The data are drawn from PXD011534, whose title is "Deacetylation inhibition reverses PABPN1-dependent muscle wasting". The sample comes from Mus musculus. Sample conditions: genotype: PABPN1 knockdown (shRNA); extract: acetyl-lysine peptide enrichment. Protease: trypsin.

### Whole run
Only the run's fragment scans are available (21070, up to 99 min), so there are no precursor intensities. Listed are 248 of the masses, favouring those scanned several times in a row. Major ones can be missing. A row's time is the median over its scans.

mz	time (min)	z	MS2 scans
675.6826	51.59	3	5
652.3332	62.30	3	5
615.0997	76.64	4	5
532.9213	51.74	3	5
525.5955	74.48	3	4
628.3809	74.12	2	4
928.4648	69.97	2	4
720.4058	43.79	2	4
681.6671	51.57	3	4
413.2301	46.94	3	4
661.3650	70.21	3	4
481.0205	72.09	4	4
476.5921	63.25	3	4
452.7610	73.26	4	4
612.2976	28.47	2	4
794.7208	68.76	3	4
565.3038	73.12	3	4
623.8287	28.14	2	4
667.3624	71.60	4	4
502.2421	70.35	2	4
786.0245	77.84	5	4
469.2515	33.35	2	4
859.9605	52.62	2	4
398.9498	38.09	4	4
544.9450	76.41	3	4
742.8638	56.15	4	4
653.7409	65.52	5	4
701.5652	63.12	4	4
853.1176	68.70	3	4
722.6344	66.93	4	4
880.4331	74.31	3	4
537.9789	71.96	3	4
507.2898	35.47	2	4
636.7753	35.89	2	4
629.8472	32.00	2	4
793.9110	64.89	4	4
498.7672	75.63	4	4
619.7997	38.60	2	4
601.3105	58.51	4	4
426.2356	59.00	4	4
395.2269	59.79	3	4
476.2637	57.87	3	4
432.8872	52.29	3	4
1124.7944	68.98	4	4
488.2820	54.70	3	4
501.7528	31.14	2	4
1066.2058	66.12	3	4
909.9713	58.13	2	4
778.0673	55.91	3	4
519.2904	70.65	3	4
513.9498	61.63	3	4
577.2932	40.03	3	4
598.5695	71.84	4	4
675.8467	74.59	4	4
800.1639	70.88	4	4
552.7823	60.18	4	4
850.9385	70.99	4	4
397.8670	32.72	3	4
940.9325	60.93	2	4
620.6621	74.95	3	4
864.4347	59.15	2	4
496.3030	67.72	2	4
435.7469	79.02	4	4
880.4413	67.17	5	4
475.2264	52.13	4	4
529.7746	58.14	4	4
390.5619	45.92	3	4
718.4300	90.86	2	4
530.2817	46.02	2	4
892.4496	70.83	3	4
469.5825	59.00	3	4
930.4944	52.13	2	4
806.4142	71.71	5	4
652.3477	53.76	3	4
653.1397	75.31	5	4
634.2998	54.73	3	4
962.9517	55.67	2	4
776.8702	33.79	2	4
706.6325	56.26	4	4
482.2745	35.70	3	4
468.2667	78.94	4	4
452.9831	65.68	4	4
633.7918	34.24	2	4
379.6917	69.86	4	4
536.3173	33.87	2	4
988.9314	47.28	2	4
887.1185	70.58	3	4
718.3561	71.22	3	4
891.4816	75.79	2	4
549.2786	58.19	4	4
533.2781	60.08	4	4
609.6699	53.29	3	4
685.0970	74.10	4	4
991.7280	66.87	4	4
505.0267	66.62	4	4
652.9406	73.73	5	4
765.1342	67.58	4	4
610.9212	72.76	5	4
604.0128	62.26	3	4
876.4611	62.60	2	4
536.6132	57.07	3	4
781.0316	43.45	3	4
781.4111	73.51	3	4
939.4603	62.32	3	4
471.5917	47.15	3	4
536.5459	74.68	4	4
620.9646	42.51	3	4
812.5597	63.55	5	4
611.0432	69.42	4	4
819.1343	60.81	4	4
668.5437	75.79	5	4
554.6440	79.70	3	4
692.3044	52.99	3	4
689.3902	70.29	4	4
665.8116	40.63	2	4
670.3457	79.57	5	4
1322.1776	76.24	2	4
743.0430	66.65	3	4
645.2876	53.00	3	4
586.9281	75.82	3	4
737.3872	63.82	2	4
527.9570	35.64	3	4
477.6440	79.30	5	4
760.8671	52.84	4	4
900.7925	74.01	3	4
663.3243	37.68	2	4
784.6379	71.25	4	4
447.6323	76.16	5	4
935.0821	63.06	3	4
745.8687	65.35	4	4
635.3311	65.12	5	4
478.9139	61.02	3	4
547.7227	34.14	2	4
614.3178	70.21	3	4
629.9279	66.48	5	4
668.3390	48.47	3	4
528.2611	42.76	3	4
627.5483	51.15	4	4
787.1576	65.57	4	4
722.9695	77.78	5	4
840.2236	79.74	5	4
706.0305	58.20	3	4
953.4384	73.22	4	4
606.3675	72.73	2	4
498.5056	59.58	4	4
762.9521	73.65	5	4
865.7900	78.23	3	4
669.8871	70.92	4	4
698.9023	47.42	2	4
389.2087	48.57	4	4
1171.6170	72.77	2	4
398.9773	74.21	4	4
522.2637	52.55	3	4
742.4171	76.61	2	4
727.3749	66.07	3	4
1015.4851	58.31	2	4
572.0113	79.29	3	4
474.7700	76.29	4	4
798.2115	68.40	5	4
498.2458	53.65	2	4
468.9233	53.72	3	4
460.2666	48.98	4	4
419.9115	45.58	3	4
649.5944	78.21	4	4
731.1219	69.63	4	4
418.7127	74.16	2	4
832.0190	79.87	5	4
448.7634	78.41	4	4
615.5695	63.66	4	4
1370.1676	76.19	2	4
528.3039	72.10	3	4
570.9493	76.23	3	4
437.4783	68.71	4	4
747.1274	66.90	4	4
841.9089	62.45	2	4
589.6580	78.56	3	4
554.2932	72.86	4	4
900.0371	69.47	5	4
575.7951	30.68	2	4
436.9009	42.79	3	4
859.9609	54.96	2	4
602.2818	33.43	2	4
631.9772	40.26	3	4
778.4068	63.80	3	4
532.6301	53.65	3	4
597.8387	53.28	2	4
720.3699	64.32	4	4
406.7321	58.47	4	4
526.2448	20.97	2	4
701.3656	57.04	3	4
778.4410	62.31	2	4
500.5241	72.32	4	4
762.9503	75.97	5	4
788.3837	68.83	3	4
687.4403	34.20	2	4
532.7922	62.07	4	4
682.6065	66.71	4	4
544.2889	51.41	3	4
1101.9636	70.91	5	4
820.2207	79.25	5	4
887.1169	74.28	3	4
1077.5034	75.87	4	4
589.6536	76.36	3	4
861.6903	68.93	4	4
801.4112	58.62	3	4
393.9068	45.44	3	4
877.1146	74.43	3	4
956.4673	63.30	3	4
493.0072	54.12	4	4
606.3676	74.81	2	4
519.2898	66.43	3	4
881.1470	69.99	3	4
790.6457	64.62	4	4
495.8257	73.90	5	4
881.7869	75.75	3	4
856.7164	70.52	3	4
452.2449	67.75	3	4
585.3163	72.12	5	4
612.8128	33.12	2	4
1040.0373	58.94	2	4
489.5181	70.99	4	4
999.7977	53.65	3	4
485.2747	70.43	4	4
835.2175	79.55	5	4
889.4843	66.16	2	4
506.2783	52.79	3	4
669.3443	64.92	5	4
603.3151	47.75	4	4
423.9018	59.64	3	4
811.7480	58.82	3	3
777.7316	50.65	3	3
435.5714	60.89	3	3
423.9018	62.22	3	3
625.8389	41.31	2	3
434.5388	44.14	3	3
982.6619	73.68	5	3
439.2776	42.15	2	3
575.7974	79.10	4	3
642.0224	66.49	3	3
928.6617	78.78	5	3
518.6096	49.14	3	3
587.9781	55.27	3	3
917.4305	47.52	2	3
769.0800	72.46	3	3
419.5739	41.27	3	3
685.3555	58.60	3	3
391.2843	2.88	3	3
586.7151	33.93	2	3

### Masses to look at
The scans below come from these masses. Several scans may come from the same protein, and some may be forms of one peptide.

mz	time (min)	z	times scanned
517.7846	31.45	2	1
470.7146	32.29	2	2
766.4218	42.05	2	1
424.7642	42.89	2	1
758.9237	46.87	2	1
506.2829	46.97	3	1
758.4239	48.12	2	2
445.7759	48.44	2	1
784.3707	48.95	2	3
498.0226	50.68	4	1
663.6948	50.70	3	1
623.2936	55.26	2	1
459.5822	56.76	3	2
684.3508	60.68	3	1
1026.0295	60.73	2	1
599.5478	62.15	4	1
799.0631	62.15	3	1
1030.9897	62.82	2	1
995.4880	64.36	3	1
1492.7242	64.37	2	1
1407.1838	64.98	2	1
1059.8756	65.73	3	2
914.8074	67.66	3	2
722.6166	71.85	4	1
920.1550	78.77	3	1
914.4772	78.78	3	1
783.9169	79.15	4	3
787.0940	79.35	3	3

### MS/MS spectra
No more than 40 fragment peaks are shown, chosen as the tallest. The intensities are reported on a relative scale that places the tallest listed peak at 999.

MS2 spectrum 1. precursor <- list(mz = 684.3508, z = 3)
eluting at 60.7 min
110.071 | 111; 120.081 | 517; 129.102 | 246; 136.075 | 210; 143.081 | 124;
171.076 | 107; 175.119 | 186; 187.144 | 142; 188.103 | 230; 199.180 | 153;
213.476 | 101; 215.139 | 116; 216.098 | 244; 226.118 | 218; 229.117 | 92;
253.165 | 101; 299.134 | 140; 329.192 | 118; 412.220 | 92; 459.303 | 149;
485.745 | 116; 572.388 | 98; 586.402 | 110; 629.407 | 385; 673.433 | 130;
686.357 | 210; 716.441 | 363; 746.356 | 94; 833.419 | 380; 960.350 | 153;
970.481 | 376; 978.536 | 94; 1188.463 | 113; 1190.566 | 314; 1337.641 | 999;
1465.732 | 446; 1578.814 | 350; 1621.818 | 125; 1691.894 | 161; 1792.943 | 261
Best match: unassigned

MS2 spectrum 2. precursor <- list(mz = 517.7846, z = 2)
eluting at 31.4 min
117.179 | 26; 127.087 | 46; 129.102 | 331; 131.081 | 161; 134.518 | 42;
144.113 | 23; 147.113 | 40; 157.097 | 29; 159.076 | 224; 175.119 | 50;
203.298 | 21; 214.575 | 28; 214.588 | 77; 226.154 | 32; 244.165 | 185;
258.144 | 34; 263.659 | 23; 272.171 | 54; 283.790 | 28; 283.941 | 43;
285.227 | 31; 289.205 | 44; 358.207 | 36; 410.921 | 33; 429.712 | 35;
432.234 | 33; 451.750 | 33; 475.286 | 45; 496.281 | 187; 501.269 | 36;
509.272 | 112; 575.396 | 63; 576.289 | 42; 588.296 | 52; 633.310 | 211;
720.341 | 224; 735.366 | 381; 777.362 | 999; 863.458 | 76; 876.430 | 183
Best match: K(+42.01)KFTENPK picked at isotope +1
How sure: strong
Competing matches: none
Source protein: Hydroxyacyl-coenzyme A dehydrogenase, mitochondrial (Hadh, Q61425)
Interpreted peaks: 735.366 -> y6, 129.102 -> y1-H2O, 244.165 -> y2, 863.458 -> y7, 588.296 -> y5, 147.113 -> y1, 358.207 -> y3, 432.234 -> y7^2, 226.154 -> y2-H2O

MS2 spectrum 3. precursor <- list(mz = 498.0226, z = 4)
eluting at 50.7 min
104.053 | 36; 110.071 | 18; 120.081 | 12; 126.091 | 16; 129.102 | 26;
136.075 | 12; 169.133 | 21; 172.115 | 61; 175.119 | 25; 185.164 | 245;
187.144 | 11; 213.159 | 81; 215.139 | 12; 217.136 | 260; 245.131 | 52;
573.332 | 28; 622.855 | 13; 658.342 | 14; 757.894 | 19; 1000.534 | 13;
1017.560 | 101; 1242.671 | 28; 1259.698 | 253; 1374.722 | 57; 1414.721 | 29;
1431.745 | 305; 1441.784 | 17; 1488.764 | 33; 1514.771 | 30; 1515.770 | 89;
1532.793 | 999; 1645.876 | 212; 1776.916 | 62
Best match: VIMITGDNKGTAIAIC(+57.02)RR
How sure: very strong
Competing matches: none
Source protein: Sarcoplasmic/endoplasmic reticulum calcium ATPase 1 (Atp2a1, Q8R429)
Interpreted peaks: 1532.793 -> y14, 1431.745 -> y13, 217.136 -> int. IM-CO, 1259.698 -> y11, 185.164 -> a2, 1645.876 -> y15, 1017.560 -> y9, 1515.770 -> y14-NH3, 213.159 -> b2, 1776.916 -> y16, 1374.722 -> y12, 245.131 -> int. IM, 104.053 -> imm(M), 1514.771 -> y14-H2O, 1414.721 -> y13-NH3, 573.332 -> y10^2, 1242.671 -> y11-NH3, 175.119 -> y1, 757.894 -> y14-H2O^2, 658.342 -> y5-NH3, 1000.534 -> y9-NH3, 215.139 -> int. IT, 187.144 -> int. IT-CO

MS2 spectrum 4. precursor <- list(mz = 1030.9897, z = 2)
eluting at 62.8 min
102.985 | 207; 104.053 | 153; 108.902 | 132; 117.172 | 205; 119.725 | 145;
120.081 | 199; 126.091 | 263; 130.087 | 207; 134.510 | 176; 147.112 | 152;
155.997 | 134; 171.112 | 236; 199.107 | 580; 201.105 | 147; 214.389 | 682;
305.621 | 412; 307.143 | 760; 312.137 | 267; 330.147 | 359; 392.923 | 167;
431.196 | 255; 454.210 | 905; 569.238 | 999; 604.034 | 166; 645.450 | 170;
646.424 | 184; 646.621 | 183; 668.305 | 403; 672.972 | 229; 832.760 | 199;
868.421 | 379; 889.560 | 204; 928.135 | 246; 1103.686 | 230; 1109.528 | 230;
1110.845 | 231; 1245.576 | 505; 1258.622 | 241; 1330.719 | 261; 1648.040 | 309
Best match: TPMTSQK(+42.01)TFESLVDFC(+57.02)K
How sure: strong
Competing matches: none
Source protein: Hydroxyacyl-coenzyme A dehydrogenase, mitochondrial (Hadh, Q61425)
Interpreted peaks: 569.238 -> y4, 454.210 -> y3, 307.143 -> y2, 199.107 -> b2, 1245.576 -> y10, 668.305 -> y5, 868.421 -> y7, 330.147 -> b3, 312.137 -> b3-H2O, 126.091 -> imm(K(ac)-NH3), 431.196 -> b4, 171.112 -> a2, 130.087 -> y1-NH3, 120.081 -> imm(F), 104.053 -> imm(M), 147.112 -> y1

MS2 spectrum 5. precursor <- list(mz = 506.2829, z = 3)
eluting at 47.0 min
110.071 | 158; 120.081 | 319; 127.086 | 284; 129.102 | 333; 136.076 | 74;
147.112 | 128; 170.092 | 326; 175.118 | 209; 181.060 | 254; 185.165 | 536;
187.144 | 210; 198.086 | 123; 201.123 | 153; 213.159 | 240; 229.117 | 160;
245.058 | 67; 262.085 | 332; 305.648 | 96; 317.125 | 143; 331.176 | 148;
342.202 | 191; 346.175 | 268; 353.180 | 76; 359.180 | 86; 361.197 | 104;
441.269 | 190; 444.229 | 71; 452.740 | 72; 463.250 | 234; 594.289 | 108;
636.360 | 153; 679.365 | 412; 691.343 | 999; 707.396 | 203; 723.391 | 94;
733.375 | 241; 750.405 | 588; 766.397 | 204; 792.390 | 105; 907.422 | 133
Best match: LVEVIK(+42.01)TPMTSQK picked at isotope +1
How sure: very strong
Competing matches: none
Source protein: Hydroxyacyl-coenzyme A dehydrogenase, mitochondrial (Hadh, Q61425)
Interpreted peaks: 691.343 -> y6, 185.165 -> a2, 129.102 -> y1-H2O, 346.175 -> y6^2, 213.159 -> b2, 463.250 -> y4, 342.202 -> b3, 441.269 -> b4, 147.112 -> y1, 594.289 -> y5, 792.390 -> y7

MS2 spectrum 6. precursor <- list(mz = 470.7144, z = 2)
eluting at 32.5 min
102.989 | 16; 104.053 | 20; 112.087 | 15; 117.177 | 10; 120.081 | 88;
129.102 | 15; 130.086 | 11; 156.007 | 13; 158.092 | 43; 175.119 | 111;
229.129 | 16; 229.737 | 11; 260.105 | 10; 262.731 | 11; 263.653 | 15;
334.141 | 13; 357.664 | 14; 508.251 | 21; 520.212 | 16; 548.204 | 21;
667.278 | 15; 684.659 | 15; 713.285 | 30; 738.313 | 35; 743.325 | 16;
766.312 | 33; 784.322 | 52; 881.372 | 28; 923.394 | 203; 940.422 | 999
Best match: RAC(+57.02)C(+57.02)FAR
How sure: strong
Competing matches: none
Source protein: Sarcoplasmic/endoplasmic reticulum calcium ATPase 1 (Atp2a1, Q8R429)
Interpreted peaks: 940.422 -> p, 175.119 -> y1, 120.081 -> imm(F), 784.322 -> y6, 158.092 -> y1-NH3, 738.313 -> a6, 766.312 -> b6, 713.285 -> y5, 548.204 -> b4, 520.212 -> a4, 229.129 -> y2-NH3, 112.087 -> imm(R-NH3)

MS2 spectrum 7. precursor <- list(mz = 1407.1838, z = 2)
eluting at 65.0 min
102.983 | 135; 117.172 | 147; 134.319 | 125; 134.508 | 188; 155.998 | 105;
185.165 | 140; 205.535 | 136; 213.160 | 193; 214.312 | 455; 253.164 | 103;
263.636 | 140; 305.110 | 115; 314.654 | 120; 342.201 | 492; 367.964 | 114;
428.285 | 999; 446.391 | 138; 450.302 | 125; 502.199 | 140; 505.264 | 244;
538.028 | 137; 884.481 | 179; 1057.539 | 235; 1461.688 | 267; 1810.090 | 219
Best match: IVEYLQSYDEITAMTGDGVNDAPALK
How sure: weak
Competing matches: none
Source protein: Sarcoplasmic/endoplasmic reticulum calcium ATPase 1 (Atp2a1, Q8R429), if the peptide is right
Interpreted peaks: 428.285 -> y4, 342.201 -> b3, 505.264 -> b4, 213.160 -> b2, 884.481 -> y9, 185.165 -> a2

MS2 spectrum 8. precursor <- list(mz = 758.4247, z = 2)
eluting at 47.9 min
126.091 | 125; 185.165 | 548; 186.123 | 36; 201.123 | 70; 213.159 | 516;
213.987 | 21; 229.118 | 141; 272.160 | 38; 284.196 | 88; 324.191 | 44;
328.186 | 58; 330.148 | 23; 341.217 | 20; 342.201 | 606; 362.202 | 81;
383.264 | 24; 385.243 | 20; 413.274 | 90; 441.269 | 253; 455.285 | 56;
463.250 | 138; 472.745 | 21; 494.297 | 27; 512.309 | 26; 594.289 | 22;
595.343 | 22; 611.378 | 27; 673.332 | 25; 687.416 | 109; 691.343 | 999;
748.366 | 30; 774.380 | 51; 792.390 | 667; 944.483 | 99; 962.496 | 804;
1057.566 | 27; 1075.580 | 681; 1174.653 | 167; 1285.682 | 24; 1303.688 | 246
Best match: LVEVIK(+42.01)TPMTSQK
How sure: very strong
Competing matches: none
Source protein: Hydroxyacyl-coenzyme A dehydrogenase, mitochondrial (Hadh, Q61425)
Interpreted peaks: 691.343 -> y6, 962.496 -> y8, 1075.580 -> y9, 792.390 -> y7, 342.201 -> b3, 185.165 -> a2, 213.159 -> b2, 441.269 -> b4, 1303.688 -> y11, 1174.653 -> y10, 229.118 -> int. VE, 463.250 -> y4, 126.091 -> imm(K(ac)-NH3), 944.483 -> y8-H2O, 413.274 -> a4, 284.196 -> int. IK(+42.01), 362.202 -> y3, 201.123 -> int. VE-CO, 328.186 -> int. VEV, 774.380 -> y7-H2O, 324.191 -> b3-H2O, 272.160 -> int. K(+42.01)T, 1057.566 -> y9-H2O, 512.309 -> int. EVIK(+42.01), 673.332 -> y6-H2O, 1285.682 -> y11-H2O, 383.264 -> int. VIK(+42.01), 330.148 -> int. TPM, 594.289 -> y5, 472.745 -> y8-H2O^2, 385.243 -> int. IK(+42.01)T

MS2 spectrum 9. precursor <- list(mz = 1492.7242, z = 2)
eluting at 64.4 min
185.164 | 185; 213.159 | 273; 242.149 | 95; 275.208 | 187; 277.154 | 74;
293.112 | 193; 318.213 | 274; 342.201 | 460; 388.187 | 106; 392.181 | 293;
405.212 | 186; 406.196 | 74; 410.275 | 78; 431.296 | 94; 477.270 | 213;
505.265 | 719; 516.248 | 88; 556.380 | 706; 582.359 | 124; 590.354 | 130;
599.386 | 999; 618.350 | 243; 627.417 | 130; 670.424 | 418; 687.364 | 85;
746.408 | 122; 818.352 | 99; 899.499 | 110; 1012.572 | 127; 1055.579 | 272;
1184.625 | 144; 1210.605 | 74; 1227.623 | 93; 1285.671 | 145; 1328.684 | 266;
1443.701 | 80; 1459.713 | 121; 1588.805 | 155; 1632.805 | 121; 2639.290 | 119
Best match: IVEYLQSYDEITAMTGDGVNDAPALK(+43.01)K
How sure: strong
Competing matches: none
Source protein: Sarcoplasmic/endoplasmic reticulum calcium ATPase 1 (Atp2a1, Q8R429)
Interpreted peaks: 599.386 -> y5, 505.265 -> b4, 342.201 -> b3, 670.424 -> y6, 392.181 -> int. VEY, 318.213 -> y2, 213.159 -> b2, 1055.579 -> y10, 1328.684 -> y13, 618.350 -> b5, 477.270 -> a4, 293.112 -> int. EY, 405.212 -> int. YLQ, 185.164 -> a2, 590.354 -> a5, 582.359 -> y5-NH3, 746.408 -> b6, 1459.713 -> y14, 899.499 -> y8, 388.187 -> int. EYL-H2O, 242.149 -> int. LQ, 431.296 -> y3, 1227.623 -> y12, 406.196 -> int. EYL, 1210.605 -> y12-NH3, 277.154 -> int. YL

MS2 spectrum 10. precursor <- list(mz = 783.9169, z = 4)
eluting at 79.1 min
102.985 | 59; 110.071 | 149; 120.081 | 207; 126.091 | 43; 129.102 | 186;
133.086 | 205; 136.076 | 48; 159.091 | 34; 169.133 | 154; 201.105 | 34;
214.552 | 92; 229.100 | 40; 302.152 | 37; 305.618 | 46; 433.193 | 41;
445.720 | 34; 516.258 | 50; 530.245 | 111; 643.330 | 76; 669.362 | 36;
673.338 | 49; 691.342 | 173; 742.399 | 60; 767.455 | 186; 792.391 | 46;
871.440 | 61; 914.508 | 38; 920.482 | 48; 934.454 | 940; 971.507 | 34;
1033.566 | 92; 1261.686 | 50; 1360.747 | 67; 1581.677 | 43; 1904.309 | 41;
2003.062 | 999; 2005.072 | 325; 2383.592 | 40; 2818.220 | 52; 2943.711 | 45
Best match: FAGLHFFNPVPMMK(+42.01)LVEVIKTPMTSQK
How sure: strong
Competing matches: none
Source protein: Hydroxyacyl-coenzyme A dehydrogenase, mitochondrial (Hadh, Q61425)
Interpreted peaks: 2003.062 -> y17, 934.454 -> b8, 120.081 -> imm(F), 129.102 -> y1-H2O, 691.342 -> y6, 110.071 -> imm(H), 530.245 -> int. PMMK(+42.01), 1033.566 -> y9, 643.330 -> int. PMMK(+42.01)L, 1360.747 -> y12, 742.399 -> int. PMMK(+42.01)LV, 1261.686 -> y11, 516.258 -> b9^2, 673.338 -> b6, 920.482 -> y8, 792.391 -> y7, 126.091 -> imm(K(ac)-NH3), 433.193 -> int. MMK(+42.01), 229.100 -> int. PM, 302.152 -> int. MK(+42.01), 201.105 -> b2-H2O

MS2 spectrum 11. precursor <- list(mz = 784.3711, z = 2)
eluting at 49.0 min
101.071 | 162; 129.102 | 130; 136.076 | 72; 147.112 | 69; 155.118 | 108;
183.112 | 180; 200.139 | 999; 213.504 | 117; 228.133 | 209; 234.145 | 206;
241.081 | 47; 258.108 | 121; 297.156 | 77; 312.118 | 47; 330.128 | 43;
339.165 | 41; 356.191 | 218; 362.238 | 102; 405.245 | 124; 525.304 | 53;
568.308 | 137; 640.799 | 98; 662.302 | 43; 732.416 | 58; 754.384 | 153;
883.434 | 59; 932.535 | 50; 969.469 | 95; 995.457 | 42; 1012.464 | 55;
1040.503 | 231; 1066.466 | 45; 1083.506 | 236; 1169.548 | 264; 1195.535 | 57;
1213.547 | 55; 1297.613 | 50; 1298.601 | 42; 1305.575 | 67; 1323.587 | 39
Best match: NLQEAEEWYK(+43.01)SK
How sure: strong
Competing matches: none
Source protein: Vimentin (Vim, P20152) (or a close relative)
Interpreted peaks: 200.139 -> a2, 1083.506 -> y8, 356.191 -> b3, 228.133 -> b2, 234.145 -> y2, 101.071 -> imm(Q), 754.384 -> y5, 568.308 -> y4, 129.102 -> y1-H2O, 405.245 -> y3, 258.108 -> int. QE, 136.076 -> imm(Y), 147.112 -> y1, 883.434 -> y6, 1012.464 -> y7, 312.118 -> int. EAE-H2O, 330.128 -> int. EAE, 662.302 -> y10-NH3^2, 339.165 -> b3-NH3, 1323.587 -> y10-NH3

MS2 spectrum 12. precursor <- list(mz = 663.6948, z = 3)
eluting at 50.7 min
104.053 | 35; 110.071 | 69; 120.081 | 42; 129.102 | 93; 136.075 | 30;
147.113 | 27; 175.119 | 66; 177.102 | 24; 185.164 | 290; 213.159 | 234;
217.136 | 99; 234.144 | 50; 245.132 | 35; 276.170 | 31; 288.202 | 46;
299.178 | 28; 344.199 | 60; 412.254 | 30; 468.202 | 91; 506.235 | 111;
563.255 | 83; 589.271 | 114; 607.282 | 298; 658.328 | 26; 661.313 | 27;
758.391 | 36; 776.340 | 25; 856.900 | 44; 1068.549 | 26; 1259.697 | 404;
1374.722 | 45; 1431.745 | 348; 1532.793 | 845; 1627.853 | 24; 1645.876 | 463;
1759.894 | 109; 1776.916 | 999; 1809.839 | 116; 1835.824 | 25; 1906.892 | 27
Same neutral mass as scan 3, in a different charge state and at about the same time. Recurring here: scan 3's b2, y1, y11, y12, y13, y14, y15 and y16.
Best match: VIMITGDNKGTAIAIC(+57.02)RR
How sure: strong
Competing matches: none
Source protein: Sarcoplasmic/endoplasmic reticulum calcium ATPase 1 (Atp2a1, Q8R429)
Interpreted peaks: 1776.916 -> y16, 1532.793 -> y14, 1645.876 -> y15, 1259.697 -> y11, 1431.745 -> y13, 185.164 -> a2, 213.159 -> b2, 1759.894 -> y16-NH3, 217.136 -> int. IM-CO, 175.119 -> y1, 344.199 -> b3, 1374.722 -> y12, 758.391 -> y14-NH3^2, 245.132 -> int. IM, 104.053 -> imm(M), 1627.853 -> y15-H2O

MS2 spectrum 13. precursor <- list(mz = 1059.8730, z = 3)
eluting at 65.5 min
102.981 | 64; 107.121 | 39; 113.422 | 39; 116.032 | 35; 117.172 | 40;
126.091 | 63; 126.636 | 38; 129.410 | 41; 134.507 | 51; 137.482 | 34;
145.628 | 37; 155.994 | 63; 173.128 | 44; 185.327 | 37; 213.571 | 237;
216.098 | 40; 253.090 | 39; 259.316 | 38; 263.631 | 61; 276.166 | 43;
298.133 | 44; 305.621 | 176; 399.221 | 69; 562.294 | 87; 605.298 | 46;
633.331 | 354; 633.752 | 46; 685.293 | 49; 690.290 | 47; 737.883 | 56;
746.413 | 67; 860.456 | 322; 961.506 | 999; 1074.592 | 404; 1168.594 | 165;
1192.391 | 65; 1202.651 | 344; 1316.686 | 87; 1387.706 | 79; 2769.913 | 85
Best match: LDK(+42.01)FAAEHTIFASNTSSLQITNIANATTR
How sure: strong
Competing matches: none
Source protein: Hydroxyacyl-coenzyme A dehydrogenase, mitochondrial (Hadh, Q61425)
Interpreted peaks: 961.506 -> y9, 1074.592 -> y10, 633.331 -> y6, 1202.651 -> y11, 860.456 -> y8, 1168.594 -> b10, 1316.686 -> y25^2, 562.294 -> y5, 399.221 -> b3, 746.413 -> y7, 126.091 -> imm(K(ac)-NH3), 276.166 -> y2, 216.098 -> int. NT

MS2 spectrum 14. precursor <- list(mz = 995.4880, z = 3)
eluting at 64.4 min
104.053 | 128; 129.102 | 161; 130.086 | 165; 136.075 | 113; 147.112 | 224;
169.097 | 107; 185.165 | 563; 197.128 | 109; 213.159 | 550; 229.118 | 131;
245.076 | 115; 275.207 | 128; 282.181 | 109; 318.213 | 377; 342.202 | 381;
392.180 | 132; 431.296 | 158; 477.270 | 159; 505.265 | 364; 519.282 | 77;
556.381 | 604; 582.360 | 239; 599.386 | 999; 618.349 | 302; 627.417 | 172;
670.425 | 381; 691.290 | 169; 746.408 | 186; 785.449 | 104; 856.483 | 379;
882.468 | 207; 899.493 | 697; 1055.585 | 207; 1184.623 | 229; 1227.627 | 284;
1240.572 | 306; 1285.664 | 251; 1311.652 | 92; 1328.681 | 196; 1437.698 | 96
Same neutral mass as scan 9, in a different charge state and at about the same time. Shared peaks include that scan's y2, y3, y5, y6, y8, y10, y12 and y13.
Best match: IVEYLQSYDEITAMTGDGVNDAPALK(+43.01)K
How sure: strong
Competing matches: none
Source protein: Sarcoplasmic/endoplasmic reticulum calcium ATPase 1 (Atp2a1, Q8R429)
Interpreted peaks: 599.386 -> y5, 899.493 -> y8, 185.165 -> a2, 213.159 -> b2, 342.202 -> b3, 670.425 -> y6, 318.213 -> y2, 505.265 -> b4, 1240.572 -> b10, 618.349 -> b5, 1227.627 -> y12, 582.360 -> y5-NH3, 147.112 -> y1, 882.468 -> y8-NH3, 1055.585 -> y10, 1328.681 -> y13, 746.408 -> b6, 130.086 -> y1-NH3, 129.102 -> y1-H2O, 477.270 -> a4, 431.296 -> y3, 392.180 -> int. VEY, 229.118 -> int. VE, 104.053 -> imm(M), 245.076 -> int. DE, 136.075 -> imm(Y), 282.181 -> int. PAL, 169.097 -> int. AP, 785.449 -> y7, 1311.652 -> y13-NH3

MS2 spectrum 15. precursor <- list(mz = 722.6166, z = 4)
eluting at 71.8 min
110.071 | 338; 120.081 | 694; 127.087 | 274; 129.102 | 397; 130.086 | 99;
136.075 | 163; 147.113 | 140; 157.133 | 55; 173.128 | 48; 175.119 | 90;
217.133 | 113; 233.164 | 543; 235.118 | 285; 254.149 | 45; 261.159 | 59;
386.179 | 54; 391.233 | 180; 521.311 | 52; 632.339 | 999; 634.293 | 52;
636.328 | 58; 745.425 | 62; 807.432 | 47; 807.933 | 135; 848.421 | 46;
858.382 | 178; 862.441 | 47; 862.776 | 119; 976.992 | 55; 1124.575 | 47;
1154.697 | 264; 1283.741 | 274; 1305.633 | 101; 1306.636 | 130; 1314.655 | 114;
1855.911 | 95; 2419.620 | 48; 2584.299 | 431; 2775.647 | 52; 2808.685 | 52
Best match: unidentified

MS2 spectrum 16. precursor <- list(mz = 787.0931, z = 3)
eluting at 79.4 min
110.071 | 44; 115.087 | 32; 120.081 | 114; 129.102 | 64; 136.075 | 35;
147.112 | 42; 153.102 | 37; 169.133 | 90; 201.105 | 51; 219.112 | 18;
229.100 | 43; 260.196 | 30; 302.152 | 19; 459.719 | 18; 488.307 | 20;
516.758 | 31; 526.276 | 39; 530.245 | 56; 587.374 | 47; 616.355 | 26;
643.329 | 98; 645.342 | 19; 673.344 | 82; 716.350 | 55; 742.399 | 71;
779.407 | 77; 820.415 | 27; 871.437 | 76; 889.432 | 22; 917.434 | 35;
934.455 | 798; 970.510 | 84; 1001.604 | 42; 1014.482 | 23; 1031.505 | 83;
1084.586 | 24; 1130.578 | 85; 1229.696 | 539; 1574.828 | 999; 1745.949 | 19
Against scan 10, the neutral mass is about 773.38 Da lighter. The peaks in common include scan 10's b6 and b8. Moved by the same mass: that scan's y11 to 488.307 (y4 here), y12 to 587.374 (y5 here), y17 to 1229.696 (y10 here).
Best match: FAGLHFFNPVPMMK(+42.01)LVEVIK
How sure: very strong
Competing matches: none
Source protein: Hydroxyacyl-coenzyme A dehydrogenase, mitochondrial (Hadh, Q61425)
Interpreted peaks: 934.455 -> b8, 1229.696 -> y10, 120.081 -> imm(F), 643.329 -> int. PMMK(+42.01)L, 1130.578 -> b10, 1031.505 -> b9, 673.344 -> b6, 742.399 -> int. PMMK(+42.01)LV, 129.102 -> y1-H2O, 530.245 -> int. PMMK(+42.01), 201.105 -> int. PM-CO, 587.374 -> y5, 110.071 -> imm(H), 229.100 -> int. PM, 147.112 -> y1, 1001.604 -> y8, 526.276 -> b5, 917.434 -> b8-NH3, 260.196 -> y2, 820.415 -> b7, 1014.482 -> b9-NH3, 488.307 -> y4, 302.152 -> int. MK(+42.01), 219.112 -> b2

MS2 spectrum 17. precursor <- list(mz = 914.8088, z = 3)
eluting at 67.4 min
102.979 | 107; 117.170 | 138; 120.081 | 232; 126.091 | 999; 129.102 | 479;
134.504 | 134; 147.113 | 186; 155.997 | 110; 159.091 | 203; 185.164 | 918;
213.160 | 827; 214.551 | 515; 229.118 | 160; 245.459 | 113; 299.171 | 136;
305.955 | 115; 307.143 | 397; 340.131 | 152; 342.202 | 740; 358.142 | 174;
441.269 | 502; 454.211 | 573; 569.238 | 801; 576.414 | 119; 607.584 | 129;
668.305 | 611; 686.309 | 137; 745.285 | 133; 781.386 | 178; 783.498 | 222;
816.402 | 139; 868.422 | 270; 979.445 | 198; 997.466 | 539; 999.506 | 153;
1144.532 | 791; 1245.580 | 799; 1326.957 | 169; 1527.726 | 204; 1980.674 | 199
Compared with scan 4, this peptide measures about 681.44 Da heavier. Shared peaks include scan 4's y1, y2, y3, y4, y5, y7 and y10.
Best match: LVEVIKTPMTSQK(+42.01)TFESLVDFC(+57.02)K
How sure: very strong
Competing matches: none
Source protein: Hydroxyacyl-coenzyme A dehydrogenase, mitochondrial (Hadh, Q61425)
Interpreted peaks: 126.091 -> imm(K(ac)-NH3), 185.164 -> a2, 213.160 -> b2, 569.238 -> y4, 1245.580 -> y10, 1144.532 -> y9, 342.202 -> b3, 668.305 -> y5, 454.211 -> y3, 997.466 -> y8, 441.269 -> b4, 129.102 -> y1-H2O, 307.143 -> y2, 868.422 -> y7, 120.081 -> imm(F), 783.498 -> b7, 979.445 -> y8-H2O, 147.113 -> y1, 781.386 -> y6, 229.118 -> int. VE, 299.171 -> int. QK(+42.01)

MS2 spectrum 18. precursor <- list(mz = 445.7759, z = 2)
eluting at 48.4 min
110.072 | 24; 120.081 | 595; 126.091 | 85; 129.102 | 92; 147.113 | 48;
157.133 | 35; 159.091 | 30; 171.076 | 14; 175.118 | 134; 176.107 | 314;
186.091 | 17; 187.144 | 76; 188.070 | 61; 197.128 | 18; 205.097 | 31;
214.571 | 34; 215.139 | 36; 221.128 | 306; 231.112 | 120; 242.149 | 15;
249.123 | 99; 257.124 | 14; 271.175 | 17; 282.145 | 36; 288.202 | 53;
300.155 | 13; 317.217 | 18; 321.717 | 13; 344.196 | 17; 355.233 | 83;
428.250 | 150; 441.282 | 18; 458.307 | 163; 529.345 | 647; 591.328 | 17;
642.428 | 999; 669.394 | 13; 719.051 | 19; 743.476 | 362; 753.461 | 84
Best match: FTLAK(+42.01)IR
How sure: very strong
Competing matches: none
Source protein: Small ribosomal subunit protein uS4 (Rps9, Q6ZWN5)
Interpreted peaks: 642.428 -> y5, 529.345 -> y4, 120.081 -> imm(F), 743.476 -> y6, 221.128 -> a2, 458.307 -> y3, 175.118 -> y1, 231.112 -> b2-H2O, 249.123 -> b2, 126.091 -> imm(K(ac)-NH3), 355.233 -> int. LAK(+42.01), 187.144 -> int. TL-CO, 288.202 -> y2, 215.139 -> int. TL, 441.282 -> y3-NH3, 197.128 -> int. TL-H2O, 344.196 -> b3-H2O, 271.175 -> y2-NH3, 242.149 -> int. AK(+42.01), 321.717 -> y5^2

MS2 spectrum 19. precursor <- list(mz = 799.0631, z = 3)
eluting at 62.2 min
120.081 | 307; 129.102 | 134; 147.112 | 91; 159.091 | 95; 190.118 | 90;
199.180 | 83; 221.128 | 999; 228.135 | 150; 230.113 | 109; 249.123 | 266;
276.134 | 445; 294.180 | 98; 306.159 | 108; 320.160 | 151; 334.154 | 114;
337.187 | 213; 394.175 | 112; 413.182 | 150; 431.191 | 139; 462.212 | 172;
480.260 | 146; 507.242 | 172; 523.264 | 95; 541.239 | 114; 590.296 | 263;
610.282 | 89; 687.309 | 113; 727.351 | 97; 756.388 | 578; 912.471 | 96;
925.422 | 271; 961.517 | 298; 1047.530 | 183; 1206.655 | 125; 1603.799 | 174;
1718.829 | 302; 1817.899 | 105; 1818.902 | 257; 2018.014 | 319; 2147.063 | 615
Best match: TFESLVDFC(+57.02)K(+42.01)TLGKHPVSC(+57.02)K
How sure: strong
Competing matches: none
Source protein: Hydroxyacyl-coenzyme A dehydrogenase, mitochondrial (Hadh, Q61425)
Interpreted peaks: 221.128 -> a2, 2147.063 -> y18, 2018.014 -> y17, 120.081 -> imm(F), 1718.829 -> y14, 249.123 -> b2, 590.296 -> y5, 1603.799 -> y13, 129.102 -> y1-H2O, 394.175 -> y3, 1817.899 -> y15, 727.351 -> y6, 912.471 -> y8, 147.112 -> y1

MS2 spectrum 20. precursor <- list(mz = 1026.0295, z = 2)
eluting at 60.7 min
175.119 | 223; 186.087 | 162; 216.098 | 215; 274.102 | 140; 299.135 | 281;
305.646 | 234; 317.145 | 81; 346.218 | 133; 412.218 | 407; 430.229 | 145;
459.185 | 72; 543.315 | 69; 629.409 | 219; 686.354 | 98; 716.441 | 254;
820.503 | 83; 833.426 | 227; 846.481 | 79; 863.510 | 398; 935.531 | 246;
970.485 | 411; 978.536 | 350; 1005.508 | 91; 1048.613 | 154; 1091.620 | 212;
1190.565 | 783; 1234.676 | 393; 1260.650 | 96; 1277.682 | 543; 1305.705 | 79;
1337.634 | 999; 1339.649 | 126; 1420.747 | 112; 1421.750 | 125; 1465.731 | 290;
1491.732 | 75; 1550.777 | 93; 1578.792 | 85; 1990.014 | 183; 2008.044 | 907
Best match: NTTLLK(+42.01)FGYHFTQQGPR picked at isotope +1
How sure: very strong
Competing matches: none
Source protein: Tropomodulin-1 (Tmod1, P49813)
Interpreted peaks: 1337.634 -> y11, 1190.565 -> y10, 970.485 -> y8, 412.218 -> b4-H2O, 1465.731 -> b12, 299.135 -> b3-H2O, 833.426 -> y7, 175.119 -> y1, 216.098 -> b2, 186.087 -> int. QG, 430.229 -> b4, 686.354 -> y6, 317.145 -> b3, 543.315 -> b5

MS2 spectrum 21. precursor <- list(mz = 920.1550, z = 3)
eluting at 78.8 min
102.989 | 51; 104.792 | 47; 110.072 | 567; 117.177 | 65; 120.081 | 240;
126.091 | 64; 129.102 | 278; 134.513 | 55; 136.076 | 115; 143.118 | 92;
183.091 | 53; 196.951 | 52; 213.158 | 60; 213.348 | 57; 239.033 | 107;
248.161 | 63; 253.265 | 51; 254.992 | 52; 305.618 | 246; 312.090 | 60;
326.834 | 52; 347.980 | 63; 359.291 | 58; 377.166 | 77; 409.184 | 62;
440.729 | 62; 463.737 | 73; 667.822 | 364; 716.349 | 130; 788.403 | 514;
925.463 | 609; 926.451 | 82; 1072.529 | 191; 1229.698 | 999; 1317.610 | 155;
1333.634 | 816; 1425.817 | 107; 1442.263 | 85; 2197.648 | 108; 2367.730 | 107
Compared with scan 16, this peptide measures about 399.19 Da heavier. Recurring here: that scan's y10. Moved by the same mass: scan 16's b5 to 925.463 (b8 here), b6 to 1072.529 (b9 here), b8 to 1333.634 (b11 here).
Best match: QDRFAGLHFFNPVPMMK(+42.01)LVEVIK
How sure: weak
Competing matches: none
Source protein: Hydroxyacyl-coenzyme A dehydrogenase, mitochondrial (Hadh, Q61425), if the peptide is right
Interpreted peaks: 1229.698 -> y10, 1333.634 -> b11, 925.463 -> b8, 110.072 -> imm(H), 788.403 -> b7, 129.102 -> y1-H2O, 120.081 -> imm(F), 1072.529 -> b9, 1425.817 -> y12, 143.118 -> imm(K(ac)), 126.091 -> imm(K(ac)-NH3), 409.184 -> int. FFN, 213.158 -> int. LV

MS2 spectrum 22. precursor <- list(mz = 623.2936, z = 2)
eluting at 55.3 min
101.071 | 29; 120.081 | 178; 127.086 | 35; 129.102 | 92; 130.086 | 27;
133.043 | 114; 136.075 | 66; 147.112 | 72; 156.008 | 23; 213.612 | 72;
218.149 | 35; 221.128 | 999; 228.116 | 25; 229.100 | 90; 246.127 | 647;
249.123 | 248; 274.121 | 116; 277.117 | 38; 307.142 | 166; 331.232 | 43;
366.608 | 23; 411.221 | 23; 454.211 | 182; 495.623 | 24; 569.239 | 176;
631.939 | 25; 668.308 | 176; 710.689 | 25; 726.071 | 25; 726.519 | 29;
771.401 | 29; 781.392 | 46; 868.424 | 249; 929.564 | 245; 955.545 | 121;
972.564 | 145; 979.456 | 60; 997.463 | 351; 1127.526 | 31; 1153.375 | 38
Against scan 4, the neutral mass is about 815.39 Da lighter. Shared peaks include scan 4's y1, y2, y3, y4, y5 and y7.
Best match: TFESLVDFC(+57.02)K
How sure: very strong
Competing matches: none
Source protein: Hydroxyacyl-coenzyme A dehydrogenase, mitochondrial (Hadh, Q61425)
Interpreted peaks: 221.128 -> a2, 997.463 -> y8, 868.424 -> y7, 249.123 -> b2, 454.211 -> y3, 120.081 -> imm(F), 569.239 -> y4, 668.308 -> y5, 307.142 -> y2, 133.043 -> imm(C(cam)), 129.102 -> y1-H2O, 147.112 -> y1, 979.456 -> y8-H2O, 781.392 -> y6, 277.117 -> int. FE, 130.086 -> y1-NH3

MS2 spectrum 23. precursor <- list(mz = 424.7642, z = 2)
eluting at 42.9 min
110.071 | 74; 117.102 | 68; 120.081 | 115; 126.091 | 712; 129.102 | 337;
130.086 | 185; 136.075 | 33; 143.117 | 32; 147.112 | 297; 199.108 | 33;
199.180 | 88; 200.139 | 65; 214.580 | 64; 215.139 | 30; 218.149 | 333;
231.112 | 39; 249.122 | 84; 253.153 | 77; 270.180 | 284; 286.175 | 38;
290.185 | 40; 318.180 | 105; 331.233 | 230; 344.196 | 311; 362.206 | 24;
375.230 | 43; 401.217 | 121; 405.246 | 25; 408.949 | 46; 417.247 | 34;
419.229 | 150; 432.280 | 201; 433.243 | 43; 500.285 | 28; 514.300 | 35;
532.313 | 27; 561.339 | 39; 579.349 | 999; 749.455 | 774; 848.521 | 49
Best match: VK(+42.01)FTLAK
How sure: very strong
Competing matches: none
Source protein: Small ribosomal subunit protein uS4 (Rps9, Q6ZWN5)
Interpreted peaks: 579.349 -> y5, 749.455 -> y6, 126.091 -> imm(K(ac)-NH3), 129.102 -> y1-H2O, 218.149 -> y2, 344.196 -> int. FTL-H2O, 147.112 -> y1, 270.180 -> b2, 331.233 -> y3, 432.280 -> y4, 130.086 -> y1-NH3, 419.229 -> int. K(+42.01)FT, 401.217 -> int. K(+42.01)FT-H2O, 120.081 -> imm(F), 318.180 -> int. K(+42.01)F, 249.122 -> int. FT, 253.153 -> b2-NH3, 200.139 -> y2-H2O, 848.521 -> p, 375.230 -> y6^2, 433.243 -> int. FTLA, 290.185 -> int. K(+42.01)F-CO, 561.339 -> y5-H2O, 231.112 -> int. FT-H2O, 286.175 -> int. TLA, 417.247 -> b3, 143.117 -> imm(K(ac)), 215.139 -> int. TL, 500.285 -> b4-H2O, 532.313 -> int. K(+42.01)FTL, 362.206 -> int. FTL

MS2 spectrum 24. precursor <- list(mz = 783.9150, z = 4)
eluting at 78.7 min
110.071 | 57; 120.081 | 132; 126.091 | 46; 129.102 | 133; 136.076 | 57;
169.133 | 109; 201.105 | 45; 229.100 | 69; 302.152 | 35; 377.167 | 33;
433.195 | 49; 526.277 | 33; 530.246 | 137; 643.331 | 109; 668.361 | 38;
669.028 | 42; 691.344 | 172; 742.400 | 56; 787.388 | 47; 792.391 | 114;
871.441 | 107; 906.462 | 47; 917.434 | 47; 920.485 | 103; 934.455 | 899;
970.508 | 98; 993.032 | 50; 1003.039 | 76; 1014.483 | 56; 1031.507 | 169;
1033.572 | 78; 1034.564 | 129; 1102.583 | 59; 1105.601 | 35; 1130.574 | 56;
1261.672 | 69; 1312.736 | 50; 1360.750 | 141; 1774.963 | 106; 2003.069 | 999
The same precursor as scan 10 and at about the same time. The peaks in common include scan 10's b8, y6, y7, y8, y9, y11, y12 and y17.
Best match: FAGLHFFNPVPMMK(+42.01)LVEVIKTPMTSQK
How sure: strong
Competing matches: none
Source protein: Hydroxyacyl-coenzyme A dehydrogenase, mitochondrial (Hadh, Q61425)
Interpreted peaks: 2003.069 -> y17, 934.455 -> b8, 691.344 -> y6, 1031.507 -> b9, 1360.750 -> y12, 530.246 -> int. PMMK(+42.01), 129.102 -> y1-H2O, 120.081 -> imm(F), 792.391 -> y7, 643.331 -> int. PMMK(+42.01)L, 1774.963 -> y15, 920.485 -> y8, 1033.572 -> y9, 1261.672 -> y11, 229.100 -> int. PM, 1102.583 -> a10, 110.071 -> imm(H), 1130.574 -> b10, 742.400 -> int. PMMK(+42.01)LV, 1014.483 -> b9-NH3, 993.032 -> y17-H2O^2, 433.195 -> int. MMK(+42.01), 906.462 -> a8, 917.434 -> b8-NH3, 126.091 -> imm(K(ac)-NH3), 201.105 -> int. PM-CO, 668.361 -> y17^3, 302.152 -> int. MK(+42.01), 526.277 -> b5

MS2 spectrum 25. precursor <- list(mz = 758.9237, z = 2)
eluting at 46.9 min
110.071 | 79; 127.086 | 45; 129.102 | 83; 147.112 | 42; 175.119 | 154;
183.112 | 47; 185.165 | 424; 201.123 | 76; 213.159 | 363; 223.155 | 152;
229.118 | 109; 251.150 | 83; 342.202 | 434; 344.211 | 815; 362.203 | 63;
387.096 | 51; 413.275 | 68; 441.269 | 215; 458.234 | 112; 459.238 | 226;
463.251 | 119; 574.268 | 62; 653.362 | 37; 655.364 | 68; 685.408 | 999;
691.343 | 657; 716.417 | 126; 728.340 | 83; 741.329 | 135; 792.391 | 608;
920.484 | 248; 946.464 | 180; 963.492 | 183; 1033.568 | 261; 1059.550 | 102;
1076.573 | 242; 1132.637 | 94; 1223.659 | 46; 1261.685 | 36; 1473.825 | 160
Compared with scan 8, this peptide measures about 1.00 Da heavier. Shared peaks include scan 8's b2, b3, b4, y3, y4, y6 and y7. Moved by the same mass: scan 8's y8 to 963.492, y9 to 1076.573.
Best match: LVEVIK(+43.01)TPMTSQK
How sure: strong
Competing matches: none
Source protein: Hydroxyacyl-coenzyme A dehydrogenase, mitochondrial (Hadh, Q61425)
Interpreted peaks: 691.343 -> y6, 792.391 -> y7, 342.202 -> b3, 185.165 -> a2, 213.159 -> b2, 1076.573 -> y9, 441.269 -> b4, 963.492 -> y8, 946.464 -> y8-NH3, 463.251 -> y4, 229.118 -> int. VE, 1059.550 -> y9-NH3, 129.102 -> y1-H2O, 201.123 -> int. VE-CO, 413.275 -> a4, 362.203 -> y3, 147.112 -> y1

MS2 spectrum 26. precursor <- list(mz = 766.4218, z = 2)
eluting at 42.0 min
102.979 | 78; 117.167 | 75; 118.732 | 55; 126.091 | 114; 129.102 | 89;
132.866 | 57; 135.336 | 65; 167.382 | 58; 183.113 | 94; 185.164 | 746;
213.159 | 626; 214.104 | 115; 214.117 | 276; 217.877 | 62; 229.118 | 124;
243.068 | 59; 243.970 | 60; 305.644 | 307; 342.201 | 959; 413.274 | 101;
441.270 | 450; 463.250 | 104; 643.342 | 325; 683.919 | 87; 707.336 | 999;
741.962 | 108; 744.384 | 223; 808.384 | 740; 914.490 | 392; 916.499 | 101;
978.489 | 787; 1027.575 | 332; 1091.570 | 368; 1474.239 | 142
Compared with scan 8, this peptide measures about 15.99 Da heavier. Shared peaks include that scan's b2, b3, b4 and y4. Moved by the same mass: scan 8's y6 to 707.336, y7 to 808.384, y8 to 978.489, y9 to 1091.570.
Best match: LVEVIK(+42.01)TPM(+15.99)TSQK
How sure: very strong
Competing matches: none
Source protein: Hydroxyacyl-coenzyme A dehydrogenase, mitochondrial (Hadh, Q61425)
Interpreted peaks: 707.336 -> y6, 342.201 -> b3, 978.489 -> y8, 185.164 -> a2, 808.384 -> y7, 213.159 -> b2, 441.270 -> b4, 914.490 -> y8-CH4SO, 1091.570 -> y9, 1027.575 -> y9-CH4SO, 643.342 -> y6-CH4SO, 744.384 -> y7-CH4SO, 229.118 -> int. VE, 126.091 -> imm(K(ac)-NH3), 463.250 -> y4, 413.274 -> a4, 129.102 -> y1-H2O

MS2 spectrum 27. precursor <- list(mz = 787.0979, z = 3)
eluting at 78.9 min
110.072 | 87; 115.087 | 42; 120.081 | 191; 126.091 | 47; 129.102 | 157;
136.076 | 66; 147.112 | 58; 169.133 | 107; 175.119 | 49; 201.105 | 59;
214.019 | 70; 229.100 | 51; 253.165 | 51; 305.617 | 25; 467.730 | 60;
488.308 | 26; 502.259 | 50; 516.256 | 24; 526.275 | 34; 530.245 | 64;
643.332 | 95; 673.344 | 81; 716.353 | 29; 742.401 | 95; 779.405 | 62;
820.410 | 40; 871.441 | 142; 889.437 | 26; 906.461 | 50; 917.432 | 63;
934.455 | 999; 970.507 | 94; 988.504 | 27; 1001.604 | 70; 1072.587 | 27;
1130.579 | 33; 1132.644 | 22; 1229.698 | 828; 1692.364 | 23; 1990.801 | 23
Same precursor as scan 16 and at about the same time. Shared peaks include that scan's b6, b7, b8, b10, y1, y4, y8 and y10.
Best match: FAGLHFFNPVPMMK(+42.01)LVEVIK
How sure: strong
Competing matches: none
Source protein: Hydroxyacyl-coenzyme A dehydrogenase, mitochondrial (Hadh, Q61425)
Interpreted peaks: 934.455 -> b8, 1229.698 -> y10, 120.081 -> imm(F), 129.102 -> y1-H2O, 643.332 -> int. PMMK(+42.01)L, 742.401 -> int. PMMK(+42.01)LV, 110.072 -> imm(H), 673.344 -> b6, 1001.604 -> y8, 530.245 -> int. PMMK(+42.01), 917.432 -> b8-NH3, 467.730 -> b8^2, 201.105 -> int. PM-CO, 147.112 -> y1, 229.100 -> int. PM, 906.461 -> a8, 126.091 -> imm(K(ac)-NH3), 820.410 -> b7, 526.275 -> b5, 1130.579 -> b10, 488.308 -> y4, 516.256 -> b9^2, 1132.644 -> y9

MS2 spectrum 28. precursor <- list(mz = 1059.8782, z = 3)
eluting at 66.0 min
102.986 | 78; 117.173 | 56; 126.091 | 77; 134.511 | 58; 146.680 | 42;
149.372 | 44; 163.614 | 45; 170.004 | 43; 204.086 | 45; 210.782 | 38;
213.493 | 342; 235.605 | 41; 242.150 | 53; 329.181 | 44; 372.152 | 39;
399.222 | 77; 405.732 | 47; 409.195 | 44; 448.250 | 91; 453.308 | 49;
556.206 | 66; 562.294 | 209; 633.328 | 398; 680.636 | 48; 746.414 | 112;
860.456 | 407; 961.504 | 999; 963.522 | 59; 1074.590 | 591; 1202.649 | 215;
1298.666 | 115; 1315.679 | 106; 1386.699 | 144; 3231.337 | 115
Same precursor as scan 13 and at about the same time. Recurring here: that scan's b3, y5, y6, y7, y8, y9, y10 and y11.
Best match: LDK(+42.01)FAAEHTIFASNTSSLQITNIANATTR
How sure: strong
Competing matches: none
Source protein: Hydroxyacyl-coenzyme A dehydrogenase, mitochondrial (Hadh, Q61425)
Interpreted peaks: 961.504 -> y9, 1074.590 -> y10, 860.456 -> y8, 633.328 -> y6, 1202.649 -> y11, 562.294 -> y5, 1386.699 -> b12, 746.414 -> y7, 1315.679 -> b11, 448.250 -> y4, 399.222 -> b3, 126.091 -> imm(K(ac)-NH3), 242.150 -> int. LQ, 329.181 -> int. SLQ

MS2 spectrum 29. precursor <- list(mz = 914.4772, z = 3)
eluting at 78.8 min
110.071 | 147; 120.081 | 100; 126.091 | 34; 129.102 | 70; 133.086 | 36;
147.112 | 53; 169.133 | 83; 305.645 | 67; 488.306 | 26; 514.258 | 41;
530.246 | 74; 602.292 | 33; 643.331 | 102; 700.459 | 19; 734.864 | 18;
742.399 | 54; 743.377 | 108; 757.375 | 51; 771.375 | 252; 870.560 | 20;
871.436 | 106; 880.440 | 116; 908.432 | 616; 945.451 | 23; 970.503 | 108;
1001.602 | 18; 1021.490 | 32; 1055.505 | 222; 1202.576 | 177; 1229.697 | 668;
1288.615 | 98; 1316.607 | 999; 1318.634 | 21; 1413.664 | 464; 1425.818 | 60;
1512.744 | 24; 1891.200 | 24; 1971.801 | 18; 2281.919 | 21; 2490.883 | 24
Relative to scan 27, the neutral mass is about 382.14 Da heavier. The peaks in common include scan 27's y1, y4, y8 and y10. Shifted by that mass: scan 27's b5 to 908.432 (b8 here), b6 to 1055.505 (b9 here), b8 to 1316.607 (b11 here), b10 to 1512.744 (b13 here).
Best match: (-17.03)-QDRFAGLHFFNPVPMMK(+42.01)LVEVIK
How sure: very strong
Competing matches: none
Source protein: Hydroxyacyl-coenzyme A dehydrogenase, mitochondrial (Hadh, Q61425)
Interpreted peaks: 1316.607 -> b11, 1229.697 -> y10, 908.432 -> b8, 1413.664 -> b12, 771.375 -> b7, 1055.505 -> b9, 1202.576 -> b10, 110.071 -> imm(H), 880.440 -> a8, 743.377 -> a7, 643.331 -> int. PMMK(+42.01)L, 120.081 -> imm(F), 1288.615 -> a11, 530.246 -> int. PMMK(+42.01), 129.102 -> y1-H2O, 1425.818 -> y12, 742.399 -> int. PMMK(+42.01)LV, 147.112 -> y1, 126.091 -> imm(K(ac)-NH3), 1021.490 -> b17^2, 488.306 -> y4, 1512.744 -> b13, 870.560 -> y7, 700.459 -> y6, 1001.602 -> y8

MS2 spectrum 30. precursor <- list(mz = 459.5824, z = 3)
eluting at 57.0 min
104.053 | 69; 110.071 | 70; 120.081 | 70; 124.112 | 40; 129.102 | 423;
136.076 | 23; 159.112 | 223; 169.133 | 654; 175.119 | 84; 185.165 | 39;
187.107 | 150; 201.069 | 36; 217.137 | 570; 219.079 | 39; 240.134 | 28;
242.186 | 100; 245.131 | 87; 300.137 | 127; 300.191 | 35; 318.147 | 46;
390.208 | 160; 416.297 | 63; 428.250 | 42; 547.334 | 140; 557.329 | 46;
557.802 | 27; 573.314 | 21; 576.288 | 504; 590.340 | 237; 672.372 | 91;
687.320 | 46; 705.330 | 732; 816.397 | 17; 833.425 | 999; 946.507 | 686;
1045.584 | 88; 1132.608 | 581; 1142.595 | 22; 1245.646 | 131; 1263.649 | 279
Best match: IMSVIKEWGTGR
How sure: very strong
Competing matches: none
Source protein: Sarcoplasmic/endoplasmic reticulum calcium ATPase 1 (Atp2a1, Q8R429)
Interpreted peaks: 833.425 -> y7, 705.330 -> y6, 946.507 -> y8, 1132.608 -> y10, 217.137 -> a2, 576.288 -> y5, 1263.649 -> y11, 159.112 -> int. SV-CO, 390.208 -> y4, 187.107 -> int. SV, 1245.646 -> y11-H2O, 300.137 -> int. MSV-H2O, 242.186 -> int. IK, 1045.584 -> y9, 245.131 -> b2, 175.119 -> y1, 104.053 -> imm(M), 318.147 -> int. MSV, 687.320 -> y6-H2O, 219.079 -> int. MS, 201.069 -> int. MS-H2O, 300.191 -> int. SVI, 557.802 -> y10-H2O^2, 816.397 -> y7-NH3

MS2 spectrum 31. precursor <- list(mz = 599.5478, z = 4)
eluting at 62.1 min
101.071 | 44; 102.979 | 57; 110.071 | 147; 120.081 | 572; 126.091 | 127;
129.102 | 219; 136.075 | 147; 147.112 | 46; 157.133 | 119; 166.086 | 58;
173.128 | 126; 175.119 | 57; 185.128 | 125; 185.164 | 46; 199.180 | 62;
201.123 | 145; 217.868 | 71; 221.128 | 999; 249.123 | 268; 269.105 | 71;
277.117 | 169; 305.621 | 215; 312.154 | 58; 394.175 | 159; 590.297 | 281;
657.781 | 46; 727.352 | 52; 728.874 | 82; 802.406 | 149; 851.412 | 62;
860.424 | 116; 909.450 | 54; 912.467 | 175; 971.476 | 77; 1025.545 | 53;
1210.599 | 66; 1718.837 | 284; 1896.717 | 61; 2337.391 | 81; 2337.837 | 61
Same neutral mass as scan 19, at another charge and at about the same time. Recurring here: that scan's b2, y1, y3, y5, y6, y8 and y14.
Best match: TFESLVDFC(+57.02)K(+42.01)TLGKHPVSC(+57.02)K
How sure: very strong
Competing matches: none
Source protein: Hydroxyacyl-coenzyme A dehydrogenase, mitochondrial (Hadh, Q61425)
Interpreted peaks: 221.128 -> a2, 120.081 -> imm(F), 1718.837 -> y14, 590.297 -> y5, 249.123 -> b2, 129.102 -> y1-H2O, 912.467 -> y8, 277.117 -> int. FE, 394.175 -> y3, 802.406 -> y13^2, 110.071 -> imm(H), 201.123 -> int. SL, 126.091 -> imm(K(ac)-NH3), 173.128 -> int. SL-CO, 728.874 -> y12^2, 851.412 -> y14-NH3^2, 909.450 -> y15^2, 1025.545 -> y9, 727.352 -> y6, 147.112 -> y1

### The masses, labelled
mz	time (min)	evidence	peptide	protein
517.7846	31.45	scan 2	K(+42.01)KFTENPK picked at isotope +1	Hadh
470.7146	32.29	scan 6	RAC(+57.02)C(+57.02)FAR	Atp2a1
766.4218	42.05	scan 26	LVEVIK(+42.01)TPM(+15.99)TSQK	Hadh
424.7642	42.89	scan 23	VK(+42.01)FTLAK	Rps9
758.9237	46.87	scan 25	LVEVIK(+43.01)TPMTSQK	Hadh
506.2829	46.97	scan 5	LVEVIK(+42.01)TPMTSQK picked at isotope +1	Hadh
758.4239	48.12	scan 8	LVEVIK(+42.01)TPMTSQK	Hadh
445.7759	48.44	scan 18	FTLAK(+42.01)IR	Rps9
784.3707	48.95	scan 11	NLQEAEEWYK(+43.01)SK	Vim (or a close relative)
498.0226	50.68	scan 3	VIMITGDNKGTAIAIC(+57.02)RR	Atp2a1
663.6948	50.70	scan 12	VIMITGDNKGTAIAIC(+57.02)RR	Atp2a1
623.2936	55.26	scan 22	TFESLVDFC(+57.02)K	Hadh
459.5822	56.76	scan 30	IMSVIKEWGTGR	Atp2a1
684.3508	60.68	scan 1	not assigned	-
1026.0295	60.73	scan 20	NTTLLK(+42.01)FGYHFTQQGPR picked at isotope +1	Tmod1
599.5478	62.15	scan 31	TFESLVDFC(+57.02)K(+42.01)TLGKHPVSC(+57.02)K	Hadh
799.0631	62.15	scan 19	TFESLVDFC(+57.02)K(+42.01)TLGKHPVSC(+57.02)K	Hadh
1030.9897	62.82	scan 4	TPMTSQK(+42.01)TFESLVDFC(+57.02)K	Hadh
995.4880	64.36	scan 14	IVEYLQSYDEITAMTGDGVNDAPALK(+43.01)K	Atp2a1
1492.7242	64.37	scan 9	IVEYLQSYDEITAMTGDGVNDAPALK(+43.01)K	Atp2a1
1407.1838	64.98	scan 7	IVEYLQSYDEITAMTGDGVNDAPALK (uncertain)	Atp2a1, if the peptide is right
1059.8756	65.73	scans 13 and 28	LDK(+42.01)FAAEHTIFASNTSSLQITNIANATTR	Hadh
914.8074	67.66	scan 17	LVEVIKTPMTSQK(+42.01)TFESLVDFC(+57.02)K	Hadh
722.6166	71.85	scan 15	not assigned	-
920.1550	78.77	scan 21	QDRFAGLHFFNPVPMMK(+42.01)LVEVIK (uncertain)	Hadh, if the peptide is right
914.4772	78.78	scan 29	(-17.03)-QDRFAGLHFFNPVPMMK(+42.01)LVEVIK	Hadh
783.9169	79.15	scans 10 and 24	FAGLHFFNPVPMMK(+42.01)LVEVIKTPMTSQK	Hadh
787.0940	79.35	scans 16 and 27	FAGLHFFNPVPMMK(+42.01)LVEVIK	Hadh

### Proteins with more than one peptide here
- Scans 2, 4, 5, 8, 10, 13, 16, 17, 19, 22, 24, 25, 26, 27, 28, 29 and 31: 10 peptides of Hydroxyacyl-coenzyme A dehydrogenase, mitochondrial (Hadh, Q61425). These scans cover residues 80-87 and 134-212 of its 314 residues. Scan 21 may belong here too.
- Scans 3, 6, 9, 12, 14 and 30: 4 peptides of Sarcoplasmic/endoplasmic reticulum calcium ATPase 1 (Atp2a1, Q8R429). These scans cover residues 545-556, 621-638, 672-678 and 687-713 of its 994 residues. Scan 7 may belong here too.
- Scans 18 and 23: 2 peptides of Small ribosomal subunit protein uS4 (Rps9, Q6ZWN5). These scans cover residues 46-54 of its 194 residues.